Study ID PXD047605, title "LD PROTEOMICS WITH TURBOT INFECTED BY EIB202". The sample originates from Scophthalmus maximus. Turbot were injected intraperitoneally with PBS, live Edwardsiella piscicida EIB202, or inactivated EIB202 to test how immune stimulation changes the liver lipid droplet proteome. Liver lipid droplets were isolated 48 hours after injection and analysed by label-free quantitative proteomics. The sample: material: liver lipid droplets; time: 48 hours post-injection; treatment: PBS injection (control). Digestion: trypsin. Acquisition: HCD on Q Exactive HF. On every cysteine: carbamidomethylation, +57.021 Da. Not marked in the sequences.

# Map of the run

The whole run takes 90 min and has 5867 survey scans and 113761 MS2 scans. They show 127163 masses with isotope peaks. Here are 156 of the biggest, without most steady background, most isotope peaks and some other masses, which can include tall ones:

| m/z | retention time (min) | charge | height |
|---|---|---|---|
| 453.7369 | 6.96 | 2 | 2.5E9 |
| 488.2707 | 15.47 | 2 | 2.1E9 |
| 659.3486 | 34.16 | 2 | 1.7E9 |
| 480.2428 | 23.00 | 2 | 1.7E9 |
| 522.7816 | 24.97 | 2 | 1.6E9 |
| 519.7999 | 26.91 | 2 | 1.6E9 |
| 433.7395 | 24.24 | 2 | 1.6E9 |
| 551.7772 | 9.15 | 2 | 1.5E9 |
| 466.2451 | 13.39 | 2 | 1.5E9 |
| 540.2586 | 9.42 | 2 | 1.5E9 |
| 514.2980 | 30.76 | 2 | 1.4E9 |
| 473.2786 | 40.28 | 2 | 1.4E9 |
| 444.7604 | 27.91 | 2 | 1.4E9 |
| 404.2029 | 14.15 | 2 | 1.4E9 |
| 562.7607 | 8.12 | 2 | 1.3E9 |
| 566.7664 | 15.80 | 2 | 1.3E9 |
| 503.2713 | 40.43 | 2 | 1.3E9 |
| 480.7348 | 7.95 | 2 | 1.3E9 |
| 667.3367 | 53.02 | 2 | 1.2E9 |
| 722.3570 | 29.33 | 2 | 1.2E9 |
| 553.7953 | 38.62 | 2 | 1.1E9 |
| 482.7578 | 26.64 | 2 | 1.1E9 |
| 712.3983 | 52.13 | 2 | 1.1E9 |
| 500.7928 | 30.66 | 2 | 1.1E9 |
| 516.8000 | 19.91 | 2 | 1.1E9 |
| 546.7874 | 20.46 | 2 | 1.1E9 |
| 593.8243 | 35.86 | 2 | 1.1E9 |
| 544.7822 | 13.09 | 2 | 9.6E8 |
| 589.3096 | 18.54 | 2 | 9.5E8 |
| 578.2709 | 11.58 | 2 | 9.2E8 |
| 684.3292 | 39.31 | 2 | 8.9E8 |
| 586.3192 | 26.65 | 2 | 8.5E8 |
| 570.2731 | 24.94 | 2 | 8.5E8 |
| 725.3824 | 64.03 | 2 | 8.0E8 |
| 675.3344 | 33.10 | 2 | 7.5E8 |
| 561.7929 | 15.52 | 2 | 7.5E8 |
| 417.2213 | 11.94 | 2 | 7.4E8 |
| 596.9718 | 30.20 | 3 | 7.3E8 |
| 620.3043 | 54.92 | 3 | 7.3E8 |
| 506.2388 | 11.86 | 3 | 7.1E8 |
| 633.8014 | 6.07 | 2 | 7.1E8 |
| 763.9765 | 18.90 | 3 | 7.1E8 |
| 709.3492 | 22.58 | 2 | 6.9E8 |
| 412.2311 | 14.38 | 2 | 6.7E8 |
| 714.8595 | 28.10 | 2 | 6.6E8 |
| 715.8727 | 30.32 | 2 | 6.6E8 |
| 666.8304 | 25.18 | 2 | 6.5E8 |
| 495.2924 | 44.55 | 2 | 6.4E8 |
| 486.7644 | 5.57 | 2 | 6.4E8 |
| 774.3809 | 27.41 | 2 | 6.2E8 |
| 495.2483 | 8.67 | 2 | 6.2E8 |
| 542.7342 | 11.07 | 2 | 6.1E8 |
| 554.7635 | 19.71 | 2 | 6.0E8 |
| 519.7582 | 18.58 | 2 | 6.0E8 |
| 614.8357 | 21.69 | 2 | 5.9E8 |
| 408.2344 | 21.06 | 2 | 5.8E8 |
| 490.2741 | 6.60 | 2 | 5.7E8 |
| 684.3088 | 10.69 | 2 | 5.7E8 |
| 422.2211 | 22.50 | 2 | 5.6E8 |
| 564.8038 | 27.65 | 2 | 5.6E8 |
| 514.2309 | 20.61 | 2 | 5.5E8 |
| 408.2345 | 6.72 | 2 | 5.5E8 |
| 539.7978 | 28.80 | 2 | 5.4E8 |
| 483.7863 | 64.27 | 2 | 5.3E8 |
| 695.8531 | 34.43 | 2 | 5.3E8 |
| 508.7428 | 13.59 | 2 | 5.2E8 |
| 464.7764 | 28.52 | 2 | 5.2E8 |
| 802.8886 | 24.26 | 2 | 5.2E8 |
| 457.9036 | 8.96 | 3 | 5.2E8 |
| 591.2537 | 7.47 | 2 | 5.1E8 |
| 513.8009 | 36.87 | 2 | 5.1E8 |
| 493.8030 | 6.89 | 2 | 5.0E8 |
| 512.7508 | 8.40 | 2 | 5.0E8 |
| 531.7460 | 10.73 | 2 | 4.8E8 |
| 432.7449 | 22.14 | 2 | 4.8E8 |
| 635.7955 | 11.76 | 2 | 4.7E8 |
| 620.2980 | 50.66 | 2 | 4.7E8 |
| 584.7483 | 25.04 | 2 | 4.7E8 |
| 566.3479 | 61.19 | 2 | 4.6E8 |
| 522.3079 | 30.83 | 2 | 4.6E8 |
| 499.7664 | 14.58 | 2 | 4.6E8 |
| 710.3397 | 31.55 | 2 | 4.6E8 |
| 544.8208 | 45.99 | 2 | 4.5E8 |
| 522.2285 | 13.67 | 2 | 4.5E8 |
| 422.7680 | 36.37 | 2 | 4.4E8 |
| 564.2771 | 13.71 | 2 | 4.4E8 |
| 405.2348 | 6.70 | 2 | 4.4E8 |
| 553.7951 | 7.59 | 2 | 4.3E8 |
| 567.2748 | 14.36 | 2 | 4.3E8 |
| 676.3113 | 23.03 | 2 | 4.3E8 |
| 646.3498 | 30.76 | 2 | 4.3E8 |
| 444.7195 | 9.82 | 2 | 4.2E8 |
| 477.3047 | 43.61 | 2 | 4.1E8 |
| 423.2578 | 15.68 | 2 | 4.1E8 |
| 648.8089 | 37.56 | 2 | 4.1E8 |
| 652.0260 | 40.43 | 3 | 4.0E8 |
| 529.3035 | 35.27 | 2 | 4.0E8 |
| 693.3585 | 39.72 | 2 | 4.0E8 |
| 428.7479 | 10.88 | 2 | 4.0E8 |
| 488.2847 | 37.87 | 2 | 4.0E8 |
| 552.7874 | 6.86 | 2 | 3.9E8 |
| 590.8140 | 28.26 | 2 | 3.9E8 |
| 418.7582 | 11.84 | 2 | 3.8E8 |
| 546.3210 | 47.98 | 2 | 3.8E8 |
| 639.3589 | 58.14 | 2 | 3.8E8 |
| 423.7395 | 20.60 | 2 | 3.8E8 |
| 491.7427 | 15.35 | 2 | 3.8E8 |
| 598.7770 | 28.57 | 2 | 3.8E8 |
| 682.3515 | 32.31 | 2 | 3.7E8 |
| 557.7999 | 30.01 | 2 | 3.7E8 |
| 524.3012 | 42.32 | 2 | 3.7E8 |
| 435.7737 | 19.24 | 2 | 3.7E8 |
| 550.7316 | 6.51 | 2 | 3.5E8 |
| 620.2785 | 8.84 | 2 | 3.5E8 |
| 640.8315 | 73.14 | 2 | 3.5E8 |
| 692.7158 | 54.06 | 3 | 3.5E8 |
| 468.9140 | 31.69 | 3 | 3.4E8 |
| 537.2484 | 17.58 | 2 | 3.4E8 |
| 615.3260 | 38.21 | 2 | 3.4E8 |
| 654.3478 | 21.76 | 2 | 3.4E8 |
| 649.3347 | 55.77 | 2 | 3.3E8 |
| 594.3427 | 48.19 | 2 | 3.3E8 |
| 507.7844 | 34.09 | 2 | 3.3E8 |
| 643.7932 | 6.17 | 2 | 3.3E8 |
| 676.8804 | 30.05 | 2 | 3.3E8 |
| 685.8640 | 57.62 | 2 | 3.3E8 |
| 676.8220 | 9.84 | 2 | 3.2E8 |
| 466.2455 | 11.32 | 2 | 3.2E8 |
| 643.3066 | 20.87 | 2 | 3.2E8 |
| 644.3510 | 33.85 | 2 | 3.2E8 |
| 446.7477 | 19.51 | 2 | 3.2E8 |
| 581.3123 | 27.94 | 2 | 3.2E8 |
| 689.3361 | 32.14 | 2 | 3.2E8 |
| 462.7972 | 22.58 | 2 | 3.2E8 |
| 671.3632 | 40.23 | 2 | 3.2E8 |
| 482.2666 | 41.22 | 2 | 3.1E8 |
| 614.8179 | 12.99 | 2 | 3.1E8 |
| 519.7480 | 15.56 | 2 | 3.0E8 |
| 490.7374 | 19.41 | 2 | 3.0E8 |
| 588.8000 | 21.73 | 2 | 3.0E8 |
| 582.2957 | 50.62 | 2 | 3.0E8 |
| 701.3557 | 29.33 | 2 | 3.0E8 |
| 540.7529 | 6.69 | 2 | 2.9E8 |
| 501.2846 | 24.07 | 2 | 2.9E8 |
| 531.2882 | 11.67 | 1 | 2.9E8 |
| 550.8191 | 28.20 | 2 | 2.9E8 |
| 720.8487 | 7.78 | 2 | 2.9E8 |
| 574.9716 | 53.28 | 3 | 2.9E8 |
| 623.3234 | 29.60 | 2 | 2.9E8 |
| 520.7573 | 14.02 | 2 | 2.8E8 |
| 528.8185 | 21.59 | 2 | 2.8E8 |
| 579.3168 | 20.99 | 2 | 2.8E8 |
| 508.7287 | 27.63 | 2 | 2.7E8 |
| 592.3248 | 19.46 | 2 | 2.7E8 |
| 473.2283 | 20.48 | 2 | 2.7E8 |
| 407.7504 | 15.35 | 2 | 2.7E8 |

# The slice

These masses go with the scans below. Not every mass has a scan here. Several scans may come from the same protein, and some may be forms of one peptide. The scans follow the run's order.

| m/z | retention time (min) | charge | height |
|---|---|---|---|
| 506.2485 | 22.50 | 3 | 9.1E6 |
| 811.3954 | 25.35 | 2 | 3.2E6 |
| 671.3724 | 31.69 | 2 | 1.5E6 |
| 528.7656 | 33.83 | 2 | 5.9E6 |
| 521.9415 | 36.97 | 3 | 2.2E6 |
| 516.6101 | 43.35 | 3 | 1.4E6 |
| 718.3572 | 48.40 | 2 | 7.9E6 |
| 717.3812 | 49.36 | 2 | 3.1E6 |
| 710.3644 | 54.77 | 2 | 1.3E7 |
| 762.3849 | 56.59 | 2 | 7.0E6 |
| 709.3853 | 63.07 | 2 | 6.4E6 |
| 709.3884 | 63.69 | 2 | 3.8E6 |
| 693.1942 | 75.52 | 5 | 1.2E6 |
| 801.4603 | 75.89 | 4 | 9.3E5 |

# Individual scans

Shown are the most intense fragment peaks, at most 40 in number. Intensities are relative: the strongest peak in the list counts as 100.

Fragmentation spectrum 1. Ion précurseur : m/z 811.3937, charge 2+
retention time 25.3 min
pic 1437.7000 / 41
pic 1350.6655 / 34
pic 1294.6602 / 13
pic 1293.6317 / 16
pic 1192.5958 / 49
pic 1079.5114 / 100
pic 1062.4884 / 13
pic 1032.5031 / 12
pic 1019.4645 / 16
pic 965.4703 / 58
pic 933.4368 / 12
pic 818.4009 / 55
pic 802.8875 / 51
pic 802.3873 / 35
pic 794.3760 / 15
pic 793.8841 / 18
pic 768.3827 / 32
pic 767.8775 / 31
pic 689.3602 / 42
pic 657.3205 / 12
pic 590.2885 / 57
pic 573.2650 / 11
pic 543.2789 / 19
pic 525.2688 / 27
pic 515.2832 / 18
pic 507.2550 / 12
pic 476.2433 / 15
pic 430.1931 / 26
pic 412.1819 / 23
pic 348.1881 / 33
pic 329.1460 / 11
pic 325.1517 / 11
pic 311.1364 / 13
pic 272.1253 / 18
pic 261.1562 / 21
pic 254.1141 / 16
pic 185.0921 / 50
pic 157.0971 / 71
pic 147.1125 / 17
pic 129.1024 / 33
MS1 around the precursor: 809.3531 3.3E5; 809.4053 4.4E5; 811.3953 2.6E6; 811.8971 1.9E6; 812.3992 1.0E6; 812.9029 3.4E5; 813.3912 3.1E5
Marked peaks:
  129.1024 y1-H2O
  147.1125 y1
  157.0971 a2
  185.0921 b2
  254.1141 b3-H2O
  261.1562 y2
  272.1253 b3
  311.1364 b4-H2O
  329.1460 b4
  348.1881 y3
  412.1819 b5-H2O
  430.1931 b5
  476.2433 y4
  515.2832 a6
  525.2688 b6-H2O
  543.2789 b6
  573.2650 y5-NH3
  590.2885 y5
  657.3205 b7
  689.3602 y6
  767.8775 y14++
  768.3827 y14++ 13C
  802.3873 precursor-H2O++
  802.8875 precursor-NH3++
  818.4009 y7
  933.4368 b9
  965.4703 y8
  1032.5031 b10
  1062.4884 y9-NH3
  1079.5114 y9
  1192.5958 y10
  1350.6655 y12
  1437.7000 y13
ID: SPSGTLNFEVNQSNK
Probability correct: 99%

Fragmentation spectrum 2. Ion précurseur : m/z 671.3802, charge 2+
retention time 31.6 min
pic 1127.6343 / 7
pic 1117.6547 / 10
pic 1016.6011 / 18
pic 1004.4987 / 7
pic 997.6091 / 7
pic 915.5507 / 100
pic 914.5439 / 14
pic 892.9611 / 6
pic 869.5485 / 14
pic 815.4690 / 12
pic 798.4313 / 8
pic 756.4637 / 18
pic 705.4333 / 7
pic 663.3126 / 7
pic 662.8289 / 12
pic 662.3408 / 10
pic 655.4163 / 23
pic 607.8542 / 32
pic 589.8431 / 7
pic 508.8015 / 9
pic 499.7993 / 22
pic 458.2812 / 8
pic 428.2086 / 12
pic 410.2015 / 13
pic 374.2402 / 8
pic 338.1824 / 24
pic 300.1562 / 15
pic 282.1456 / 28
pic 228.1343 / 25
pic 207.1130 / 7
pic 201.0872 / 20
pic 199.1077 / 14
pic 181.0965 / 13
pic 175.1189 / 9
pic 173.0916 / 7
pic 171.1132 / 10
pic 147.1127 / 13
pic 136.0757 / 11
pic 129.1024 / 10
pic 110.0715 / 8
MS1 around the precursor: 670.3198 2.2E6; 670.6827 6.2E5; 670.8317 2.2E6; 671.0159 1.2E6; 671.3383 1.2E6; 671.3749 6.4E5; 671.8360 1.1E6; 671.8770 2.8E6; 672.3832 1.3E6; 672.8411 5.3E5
Marked peaks:
  129.1024 y1-H2O
  147.1127 y1
  374.2402 y3
  655.4163 y6
  756.4637 y7
  869.5485 y8
  997.6091 y9
ID: NTQQLTPAIVQK via the M+1 peak
Probability correct: 85%
Other contenders: something else, probability 15%

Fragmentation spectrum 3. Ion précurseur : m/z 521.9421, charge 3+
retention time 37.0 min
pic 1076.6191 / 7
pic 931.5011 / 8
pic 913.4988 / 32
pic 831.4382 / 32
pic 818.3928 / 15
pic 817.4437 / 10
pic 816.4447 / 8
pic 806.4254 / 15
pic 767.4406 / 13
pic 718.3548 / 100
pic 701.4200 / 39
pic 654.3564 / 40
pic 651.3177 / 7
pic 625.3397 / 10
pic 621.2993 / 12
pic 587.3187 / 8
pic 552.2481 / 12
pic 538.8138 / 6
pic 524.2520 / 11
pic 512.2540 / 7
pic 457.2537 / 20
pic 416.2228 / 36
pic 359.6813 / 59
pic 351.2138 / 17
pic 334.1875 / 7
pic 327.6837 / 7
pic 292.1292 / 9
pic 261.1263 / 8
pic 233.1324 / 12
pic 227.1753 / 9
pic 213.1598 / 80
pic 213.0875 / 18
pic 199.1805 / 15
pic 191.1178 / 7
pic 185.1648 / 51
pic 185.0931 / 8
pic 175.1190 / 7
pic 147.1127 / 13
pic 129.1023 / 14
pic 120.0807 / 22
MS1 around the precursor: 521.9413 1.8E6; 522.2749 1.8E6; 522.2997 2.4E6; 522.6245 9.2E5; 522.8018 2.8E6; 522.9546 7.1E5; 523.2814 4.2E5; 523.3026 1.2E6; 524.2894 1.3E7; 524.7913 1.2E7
Marked peaks:
  120.0807 F immonium
  129.1023 y1-H2O
  147.1127 y1
  233.1324 a2
  261.1263 b2
  292.1292 internal SGF
  351.2138 y6++
  457.2537 y8++
  524.2520 a5
  552.2481 b5
  587.3187 b6-CH4SO
  651.3177 b6
  701.4200 y6
  816.4447 y7
  913.4988 y8
ID: M(ox)LSGFVPDPESLKK
Probability correct: 90%

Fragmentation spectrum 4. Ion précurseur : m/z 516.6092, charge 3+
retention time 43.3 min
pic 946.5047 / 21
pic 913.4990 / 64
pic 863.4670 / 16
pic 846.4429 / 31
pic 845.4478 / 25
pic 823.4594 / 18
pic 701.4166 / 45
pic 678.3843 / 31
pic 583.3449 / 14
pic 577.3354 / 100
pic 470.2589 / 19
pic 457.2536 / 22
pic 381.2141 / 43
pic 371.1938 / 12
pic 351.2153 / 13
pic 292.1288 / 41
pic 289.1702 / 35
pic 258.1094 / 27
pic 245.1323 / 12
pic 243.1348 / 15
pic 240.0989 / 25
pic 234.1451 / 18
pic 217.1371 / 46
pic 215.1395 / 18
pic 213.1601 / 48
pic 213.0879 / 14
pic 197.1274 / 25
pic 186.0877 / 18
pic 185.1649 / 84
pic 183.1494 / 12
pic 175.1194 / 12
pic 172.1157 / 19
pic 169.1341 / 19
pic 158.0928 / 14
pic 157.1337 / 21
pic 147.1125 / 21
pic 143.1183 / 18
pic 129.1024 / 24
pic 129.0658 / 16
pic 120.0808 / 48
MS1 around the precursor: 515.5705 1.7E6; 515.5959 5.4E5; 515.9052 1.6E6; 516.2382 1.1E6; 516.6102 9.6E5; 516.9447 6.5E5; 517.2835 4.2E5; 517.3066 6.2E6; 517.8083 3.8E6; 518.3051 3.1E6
Compared with scan 3, this peptide measures about 16.00 Da lighter. Recurring here: that scan's y1, y6, y6++, y8 and y8++. Moved by the same mass: that scan's b2 to 245.1323.
Marked peaks:
  120.0808 F immonium
  129.1024 y1-H2O
  147.1125 y1
  217.1371 a2
  245.1323 b2
  292.1288 internal SGF
  351.2153 y6++
  457.2536 y8++
  701.4166 y6
  913.4990 y8
ID: MLSGFVPDPESLKK
Probability correct: 90%

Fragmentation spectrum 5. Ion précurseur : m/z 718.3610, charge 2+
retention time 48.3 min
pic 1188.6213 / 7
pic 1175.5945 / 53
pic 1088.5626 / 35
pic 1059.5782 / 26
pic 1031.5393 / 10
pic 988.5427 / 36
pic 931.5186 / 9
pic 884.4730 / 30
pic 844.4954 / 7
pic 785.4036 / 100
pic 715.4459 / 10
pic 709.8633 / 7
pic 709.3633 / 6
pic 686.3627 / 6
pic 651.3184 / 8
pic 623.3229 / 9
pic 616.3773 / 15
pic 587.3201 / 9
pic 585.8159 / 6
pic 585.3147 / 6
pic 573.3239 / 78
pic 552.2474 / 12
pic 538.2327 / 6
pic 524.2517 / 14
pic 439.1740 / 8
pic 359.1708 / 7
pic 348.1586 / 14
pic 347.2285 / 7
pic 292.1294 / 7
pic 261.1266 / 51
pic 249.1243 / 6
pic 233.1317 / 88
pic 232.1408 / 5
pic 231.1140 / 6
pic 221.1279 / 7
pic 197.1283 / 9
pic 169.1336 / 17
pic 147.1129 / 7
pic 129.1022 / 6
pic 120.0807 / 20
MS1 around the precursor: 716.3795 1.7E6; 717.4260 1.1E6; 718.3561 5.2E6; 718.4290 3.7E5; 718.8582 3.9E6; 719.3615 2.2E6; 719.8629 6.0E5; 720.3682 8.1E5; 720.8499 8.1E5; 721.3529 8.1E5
Against scan 3, this peptide measures about 128.10 Da lighter. The peaks in common include scan 3's b2, b5, b6 and y1. Shifted by that mass: that scan's y6 to 573.3239 (y5 here), y8 to 785.4036 (y7 here).
Marked peaks:
  120.0807 F immonium
  129.1022 y1-H2O
  147.1129 y1
  197.1283 b2-CH4SO
  233.1317 a2
  261.1266 b2
  292.1294 internal SGF
  347.2285 y3
  348.1586 b3
  524.2517 a5
  552.2474 b5
  573.3239 y5
  587.3201 b6-CH4SO
  623.3229 a6
  651.3184 b6
  686.3627 precursor-CH4SO++
  785.4036 y7
  884.4730 y8
  1031.5393 y9
  1088.5626 y10
  1175.5945 y11
ID: M(ox)LSGFVPDPESLK
Probability correct: 99%

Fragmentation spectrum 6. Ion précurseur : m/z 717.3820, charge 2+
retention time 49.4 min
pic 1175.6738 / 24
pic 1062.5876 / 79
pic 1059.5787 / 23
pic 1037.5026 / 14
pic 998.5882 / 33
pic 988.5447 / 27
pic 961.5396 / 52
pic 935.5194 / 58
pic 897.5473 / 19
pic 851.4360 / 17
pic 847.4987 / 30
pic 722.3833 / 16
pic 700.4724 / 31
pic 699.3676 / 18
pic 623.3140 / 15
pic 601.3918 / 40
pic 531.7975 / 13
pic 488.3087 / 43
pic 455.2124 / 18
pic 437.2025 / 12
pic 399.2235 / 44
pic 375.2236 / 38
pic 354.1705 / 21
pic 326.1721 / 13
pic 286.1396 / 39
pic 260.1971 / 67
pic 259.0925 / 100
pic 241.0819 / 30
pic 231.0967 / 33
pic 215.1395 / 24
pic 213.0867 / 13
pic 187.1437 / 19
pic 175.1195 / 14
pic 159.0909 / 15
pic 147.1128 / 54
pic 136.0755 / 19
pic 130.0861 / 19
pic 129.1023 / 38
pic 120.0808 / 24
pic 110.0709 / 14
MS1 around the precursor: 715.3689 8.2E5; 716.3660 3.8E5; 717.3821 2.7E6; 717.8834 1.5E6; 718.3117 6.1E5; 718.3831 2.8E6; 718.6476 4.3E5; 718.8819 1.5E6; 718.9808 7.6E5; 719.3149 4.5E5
Marked peaks:
  129.1023 y1-H2O
  130.0861 y1-NH3
  147.1128 y1
  187.1437 internal IT-CO
  215.1395 internal IT
  231.0967 a2
  241.0819 b2-H2O
  259.0925 b2
  260.1971 y2
  354.1705 b3-H2O
  375.2236 y3
  455.2124 b4-H2O
  488.3087 y4
  531.7975 y9++
  601.3918 y5
  847.4987 y7
  897.5473 y8-CH4SO
  961.5396 y8
  998.5882 y9-CH4SO
  1062.5876 y9
  1175.6738 y10
ID: EEITNM(ox)VILDIK
Probability correct: 99%

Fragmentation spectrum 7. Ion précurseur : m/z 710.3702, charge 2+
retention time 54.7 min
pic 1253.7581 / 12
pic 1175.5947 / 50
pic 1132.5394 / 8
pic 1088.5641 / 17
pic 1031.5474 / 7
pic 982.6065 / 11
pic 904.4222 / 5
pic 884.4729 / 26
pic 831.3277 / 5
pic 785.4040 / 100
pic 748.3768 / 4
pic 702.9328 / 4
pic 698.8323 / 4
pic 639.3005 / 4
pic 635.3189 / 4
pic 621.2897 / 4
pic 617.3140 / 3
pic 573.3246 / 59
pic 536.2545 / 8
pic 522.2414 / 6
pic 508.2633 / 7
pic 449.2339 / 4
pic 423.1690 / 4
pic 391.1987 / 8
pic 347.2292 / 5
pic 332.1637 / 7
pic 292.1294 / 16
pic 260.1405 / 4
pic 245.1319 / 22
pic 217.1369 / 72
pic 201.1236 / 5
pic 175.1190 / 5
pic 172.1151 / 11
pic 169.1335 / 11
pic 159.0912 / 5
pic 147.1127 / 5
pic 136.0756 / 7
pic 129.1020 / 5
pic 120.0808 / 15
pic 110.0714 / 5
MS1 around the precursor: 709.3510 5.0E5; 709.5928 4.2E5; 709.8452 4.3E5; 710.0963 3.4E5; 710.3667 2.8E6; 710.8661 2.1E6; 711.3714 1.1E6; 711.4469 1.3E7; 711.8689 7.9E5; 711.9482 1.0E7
Compared with scan 5, this peptide measures about 15.98 Da lighter. Recurring here: that scan's y1, y3, y5, y7, y8, y9, y10 and y11. Shifted by that mass: that scan's b5 to 536.2545.
Marked peaks:
  120.0808 F immonium
  129.1020 y1-H2O
  147.1127 y1
  201.1236 internal LS
  217.1369 a2
  245.1319 b2
  292.1294 internal SGF
  332.1637 b3
  347.2292 y3
  391.1987 internal SGFV
  536.2545 b5
  573.3246 y5
  617.3140 b6-H2O
  635.3189 b6
  639.3005 internal PDPESL
  785.4040 y7
  884.4729 y8
  1031.5474 y9
  1088.5641 y10
  1175.5947 y11
ID: MLSGFVPDPESLK
Probability correct: 90%

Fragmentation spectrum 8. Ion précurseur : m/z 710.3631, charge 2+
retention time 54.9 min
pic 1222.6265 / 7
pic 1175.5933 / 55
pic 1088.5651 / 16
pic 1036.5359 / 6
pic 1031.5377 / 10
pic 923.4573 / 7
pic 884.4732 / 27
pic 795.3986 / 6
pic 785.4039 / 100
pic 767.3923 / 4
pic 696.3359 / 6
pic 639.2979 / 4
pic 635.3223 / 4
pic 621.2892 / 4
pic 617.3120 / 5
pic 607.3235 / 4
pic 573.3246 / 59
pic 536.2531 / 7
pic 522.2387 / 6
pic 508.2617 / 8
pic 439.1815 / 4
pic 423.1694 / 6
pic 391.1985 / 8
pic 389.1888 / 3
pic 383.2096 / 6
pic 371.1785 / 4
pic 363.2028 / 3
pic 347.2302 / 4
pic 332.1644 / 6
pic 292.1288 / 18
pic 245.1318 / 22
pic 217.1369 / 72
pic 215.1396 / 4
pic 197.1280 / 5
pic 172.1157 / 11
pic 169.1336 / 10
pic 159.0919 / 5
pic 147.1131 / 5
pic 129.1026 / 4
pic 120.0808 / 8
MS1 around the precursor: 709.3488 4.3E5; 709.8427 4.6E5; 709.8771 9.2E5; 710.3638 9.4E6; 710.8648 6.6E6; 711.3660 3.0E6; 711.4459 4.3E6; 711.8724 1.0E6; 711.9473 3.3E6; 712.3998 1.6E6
The same precursor as scan 7 and at about the same time. Shared peaks include that scan's y1, y3, y5, y7, y8, y9, y10 and y11.
Marked peaks:
  120.0808 F immonium
  129.1026 y1-H2O
  147.1131 y1
  169.1336 internal VP-CO
  197.1280 internal VP
  217.1369 a2
  245.1318 b2
  292.1288 internal SGF
  332.1644 b3
  347.2302 y3
  371.1785 b4-H2O
  389.1888 b4
  391.1985 internal SGFV
  439.1815 internal PDPE
  508.2617 a5
  536.2531 b5
  573.3246 y5
  607.3235 a6
  617.3120 b6-H2O
  635.3223 b6
  639.2979 internal PDPESL
  767.3923 y7-H2O
  785.4039 y7
  884.4732 y8
  1031.5377 y9
  1088.5651 y10
  1175.5933 y11
ID: MLSGFVPDPESLK
Probability correct: 99%

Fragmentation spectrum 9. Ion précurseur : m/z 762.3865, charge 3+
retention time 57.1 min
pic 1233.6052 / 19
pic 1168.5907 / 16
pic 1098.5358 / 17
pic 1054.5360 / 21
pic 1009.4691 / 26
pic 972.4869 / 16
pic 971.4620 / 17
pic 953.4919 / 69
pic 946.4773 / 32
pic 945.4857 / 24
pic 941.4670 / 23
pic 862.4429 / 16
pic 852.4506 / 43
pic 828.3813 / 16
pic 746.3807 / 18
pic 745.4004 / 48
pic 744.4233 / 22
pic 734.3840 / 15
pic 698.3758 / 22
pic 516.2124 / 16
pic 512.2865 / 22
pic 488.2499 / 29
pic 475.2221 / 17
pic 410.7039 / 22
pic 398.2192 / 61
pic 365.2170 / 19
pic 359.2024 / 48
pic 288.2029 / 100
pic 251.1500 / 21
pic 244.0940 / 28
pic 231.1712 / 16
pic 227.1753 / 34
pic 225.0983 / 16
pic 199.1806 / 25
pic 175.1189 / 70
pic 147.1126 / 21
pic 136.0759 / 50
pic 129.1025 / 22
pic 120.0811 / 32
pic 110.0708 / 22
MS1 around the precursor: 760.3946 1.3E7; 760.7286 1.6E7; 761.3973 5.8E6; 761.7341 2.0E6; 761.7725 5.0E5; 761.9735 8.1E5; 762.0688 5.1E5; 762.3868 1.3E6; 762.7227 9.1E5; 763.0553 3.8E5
Marked peaks:
  129.1025 y1-H2O
  136.0759 Y immonium
  147.1126 y1
  199.1806 a2
  227.1753 b2
  398.2192 y7++
  746.3807 y14-H2O++
  852.4506 y8
  953.4919 y9
  972.4869 b8-H2O
  1233.6052 b10
ID: LLYQEETLQDVTGTYGVEVK
Probability correct: 90%

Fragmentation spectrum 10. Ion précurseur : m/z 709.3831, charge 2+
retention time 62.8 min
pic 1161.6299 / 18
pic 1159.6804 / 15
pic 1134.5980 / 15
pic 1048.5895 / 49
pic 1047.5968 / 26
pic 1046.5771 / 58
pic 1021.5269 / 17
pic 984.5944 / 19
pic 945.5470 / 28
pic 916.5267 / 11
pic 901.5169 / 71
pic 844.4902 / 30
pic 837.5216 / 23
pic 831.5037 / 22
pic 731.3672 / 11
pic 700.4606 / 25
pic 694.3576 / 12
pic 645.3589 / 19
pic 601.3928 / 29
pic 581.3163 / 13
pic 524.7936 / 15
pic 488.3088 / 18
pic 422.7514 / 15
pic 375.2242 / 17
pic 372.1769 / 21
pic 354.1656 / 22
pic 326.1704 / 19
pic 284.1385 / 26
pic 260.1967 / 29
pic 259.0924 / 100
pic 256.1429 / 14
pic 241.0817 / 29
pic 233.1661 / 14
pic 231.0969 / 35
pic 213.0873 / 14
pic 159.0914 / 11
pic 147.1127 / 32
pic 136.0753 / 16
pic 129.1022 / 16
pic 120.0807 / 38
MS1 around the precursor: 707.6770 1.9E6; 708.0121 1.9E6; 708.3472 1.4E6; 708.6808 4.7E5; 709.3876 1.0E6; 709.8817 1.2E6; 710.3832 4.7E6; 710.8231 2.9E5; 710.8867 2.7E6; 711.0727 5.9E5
Compared with scan 6, this peptide measures about 16.00 Da lighter. The peaks in common include scan 6's b2, y1, y2, y3, y4 and y5. Shifted by that mass: scan 6's y7 to 831.5037, y8 to 945.5470, y10 to 1159.6804.
Marked peaks:
  129.1022 y1-H2O
  147.1127 y1
  231.0969 a2
  241.0817 b2-H2O
  259.0924 b2
  260.1967 y2
  354.1656 b3-H2O
  372.1769 b3
  375.2242 y3
  488.3088 y4
  601.3928 y5
  700.4606 y6
  831.5037 y7
  945.5470 y8
  1159.6804 y10
ID: EEITNMVILDIK
Probability correct: 99%

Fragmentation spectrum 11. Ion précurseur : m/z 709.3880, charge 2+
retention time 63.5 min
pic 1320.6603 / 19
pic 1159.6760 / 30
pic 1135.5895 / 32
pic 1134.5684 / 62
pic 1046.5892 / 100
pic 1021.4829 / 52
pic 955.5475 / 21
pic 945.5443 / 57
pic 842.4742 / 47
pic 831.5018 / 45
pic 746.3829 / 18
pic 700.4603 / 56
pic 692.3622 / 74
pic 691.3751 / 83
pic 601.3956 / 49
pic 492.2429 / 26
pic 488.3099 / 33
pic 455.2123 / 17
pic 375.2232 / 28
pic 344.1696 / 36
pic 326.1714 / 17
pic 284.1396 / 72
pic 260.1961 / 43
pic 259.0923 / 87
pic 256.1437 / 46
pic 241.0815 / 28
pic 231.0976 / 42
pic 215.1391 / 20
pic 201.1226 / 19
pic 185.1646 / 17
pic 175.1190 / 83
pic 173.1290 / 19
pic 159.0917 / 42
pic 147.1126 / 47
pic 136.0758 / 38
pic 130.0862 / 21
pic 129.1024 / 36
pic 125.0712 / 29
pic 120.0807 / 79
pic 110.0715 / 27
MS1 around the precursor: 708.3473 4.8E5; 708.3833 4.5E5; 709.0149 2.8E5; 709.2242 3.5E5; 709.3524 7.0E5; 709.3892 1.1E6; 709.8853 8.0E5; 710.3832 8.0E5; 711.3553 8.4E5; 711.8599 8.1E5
Same precursor as scan 10. Shared peaks include that scan's y2, y3, y4, y5, y6, y7, y8 and y10.
Marked peaks:
  129.1024 y1-H2O
  130.0862 y1-NH3
  147.1126 y1
  215.1391 internal IT
  231.0976 a2
  241.0815 b2-H2O
  259.0923 b2
  260.1961 y2
  375.2232 y3
  455.2123 b4-H2O
  488.3099 y4
  601.3956 y5
  700.4603 y6
  831.5018 y7
  945.5443 y8
  1046.5892 y9
  1159.6760 y10
ID: EEITNMVILDIK
Probability correct: 99%

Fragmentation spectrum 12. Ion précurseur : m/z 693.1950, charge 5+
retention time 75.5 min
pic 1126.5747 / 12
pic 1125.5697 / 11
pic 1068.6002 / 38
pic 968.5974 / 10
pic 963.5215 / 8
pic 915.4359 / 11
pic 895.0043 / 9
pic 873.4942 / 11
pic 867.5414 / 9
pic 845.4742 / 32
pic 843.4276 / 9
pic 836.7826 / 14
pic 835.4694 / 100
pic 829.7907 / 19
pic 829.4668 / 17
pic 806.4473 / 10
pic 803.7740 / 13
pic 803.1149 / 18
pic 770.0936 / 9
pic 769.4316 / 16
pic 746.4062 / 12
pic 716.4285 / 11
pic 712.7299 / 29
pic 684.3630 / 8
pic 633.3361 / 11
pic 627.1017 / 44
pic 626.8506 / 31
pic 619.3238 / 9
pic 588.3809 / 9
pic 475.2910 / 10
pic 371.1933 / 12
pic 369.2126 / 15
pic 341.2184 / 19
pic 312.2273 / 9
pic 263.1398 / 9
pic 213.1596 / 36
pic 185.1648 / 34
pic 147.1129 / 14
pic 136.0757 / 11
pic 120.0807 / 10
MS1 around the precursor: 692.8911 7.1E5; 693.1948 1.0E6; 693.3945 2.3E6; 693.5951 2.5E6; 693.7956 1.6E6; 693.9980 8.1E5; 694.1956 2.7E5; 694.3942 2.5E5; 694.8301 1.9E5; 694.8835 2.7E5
Marked peaks:
  136.0757 Y immonium
  147.1129 y1
  185.1648 a2
  213.1596 b2
  263.1398 internal VY
  312.2273 b3
  341.2184 internal LVQ
  369.2126 internal LPTG
  371.1933 internal IQE
  475.2910 b4
  588.3809 b5
  619.3238 y5
  712.7299 y18+++
  716.4285 b6
  769.4316 y20+++
  803.1149 y21+++
  835.4694 y22+++
  845.4742 b7
  895.0043 y15++
  963.5215 y16++
  1068.6002 y18++
  1126.5747 y9
ID: VLVYIQELPTGIPIHHSLVLIQEHLVQNMK
Probability correct: 99%

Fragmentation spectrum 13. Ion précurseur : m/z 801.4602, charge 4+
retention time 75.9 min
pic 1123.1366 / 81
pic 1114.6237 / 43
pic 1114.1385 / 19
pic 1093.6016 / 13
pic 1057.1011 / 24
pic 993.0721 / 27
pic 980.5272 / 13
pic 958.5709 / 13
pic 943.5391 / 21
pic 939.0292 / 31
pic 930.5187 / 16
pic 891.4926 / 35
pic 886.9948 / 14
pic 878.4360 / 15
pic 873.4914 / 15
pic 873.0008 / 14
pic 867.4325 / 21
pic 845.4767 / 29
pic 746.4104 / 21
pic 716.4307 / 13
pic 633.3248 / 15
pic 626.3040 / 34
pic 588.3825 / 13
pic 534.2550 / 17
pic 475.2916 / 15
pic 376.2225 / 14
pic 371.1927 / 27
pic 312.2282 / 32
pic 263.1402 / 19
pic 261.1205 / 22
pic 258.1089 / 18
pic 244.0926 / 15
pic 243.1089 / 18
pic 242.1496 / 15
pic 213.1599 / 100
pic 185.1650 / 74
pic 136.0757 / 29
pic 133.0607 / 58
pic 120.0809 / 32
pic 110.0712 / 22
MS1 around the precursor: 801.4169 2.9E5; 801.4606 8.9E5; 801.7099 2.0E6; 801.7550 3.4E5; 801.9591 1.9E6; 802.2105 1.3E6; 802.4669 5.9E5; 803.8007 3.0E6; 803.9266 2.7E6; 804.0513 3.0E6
Against scan 12, this peptide measures about 259.13 Da lighter. Shared peaks include scan 12's b2, b3, b4, b5, b6 and b7. Moved by the same mass, divided by the ion's charge: that scan's y9 to 867.4325 (y7 here), y18++ to 939.0292 (y16++ here).
Marked peaks:
  110.0712 H immonium
  133.0607 y1
  136.0757 Y immonium
  185.1650 a2
  213.1599 b2
  242.1496 internal IQ
  243.1089 y2-H2O
  244.0926 y2-NH3
  258.1089 internal QE
  261.1205 y2
  263.1402 internal VY
  312.2282 b3
  371.1927 internal IQE
  376.2225 internal LVY
  475.2916 b4
  534.2550 internal YIQE
  588.3825 b5
  716.4307 b6
  845.4767 b7
  867.4325 y7
  930.5187 y16-NH3++
  939.0292 y16++
  958.5709 b8
  980.5272 y8
  1093.6016 y9
  1114.1385 y20-H2O++
  1114.6237 y20-NH3++
  1123.1366 y20++
ID: VLVYIQELPTGIPIHHSLVLIQEHLVQN
Probability correct: 90%

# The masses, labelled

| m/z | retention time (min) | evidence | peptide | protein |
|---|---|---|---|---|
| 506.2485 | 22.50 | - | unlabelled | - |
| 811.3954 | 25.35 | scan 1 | SPSGTLNFEVNQSNK | Alpha-2-macroglobulin (A0A2U9B3I5) |
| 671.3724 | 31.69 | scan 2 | NTQQLTPAIVQK via the M+1 peak | Alpha-2-macroglobulin (A0A2U9B3I5) |
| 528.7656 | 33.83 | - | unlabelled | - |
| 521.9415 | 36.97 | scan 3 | M(ox)LSGFVPDPESLKK | Alpha-2-macroglobulin (A0A2U9B3I5) |
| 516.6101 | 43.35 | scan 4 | MLSGFVPDPESLKK | Alpha-2-macroglobulin (A0A2U9B3I5) |
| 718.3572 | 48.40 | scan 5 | M(ox)LSGFVPDPESLK | Alpha-2-macroglobulin (A0A2U9B3I5) |
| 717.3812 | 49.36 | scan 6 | EEITNM(ox)VILDIK | Alpha-2-macroglobulin (A0A2U9B3I5) |
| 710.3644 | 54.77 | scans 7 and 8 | MLSGFVPDPESLK | Alpha-2-macroglobulin (A0A2U9B3I5) |
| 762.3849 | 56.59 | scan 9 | LLYQEETLQDVTGTYGVEVK | Alpha-2-macroglobulin (A0A2U9B3I5) |
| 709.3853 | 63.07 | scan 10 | EEITNMVILDIK | Alpha-2-macroglobulin (A0A2U9B3I5) |
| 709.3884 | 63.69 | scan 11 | EEITNMVILDIK | Alpha-2-macroglobulin (A0A2U9B3I5) |
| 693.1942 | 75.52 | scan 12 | VLVYIQELPTGIPIHHSLVLIQEHLVQNMK | Alpha-2-macroglobulin (A0A2U9B3I5) |
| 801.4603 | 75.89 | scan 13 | VLVYIQELPTGIPIHHSLVLIQEHLVQN | Alpha-2-macroglobulin (A0A2U9B3I5) |

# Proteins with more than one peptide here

- Scans 1, 2, 3, 4, 5, 6, 7, 8, 9, 10, 11, 12 and 13: 8 peptides of Alpha-2-macroglobulin (SMAX5B_008390, A0A2U9B3I5). These scans cover residues 1011-1022, 1278-1312, 1365-1390 and 1407-1436 of its 1927 residues.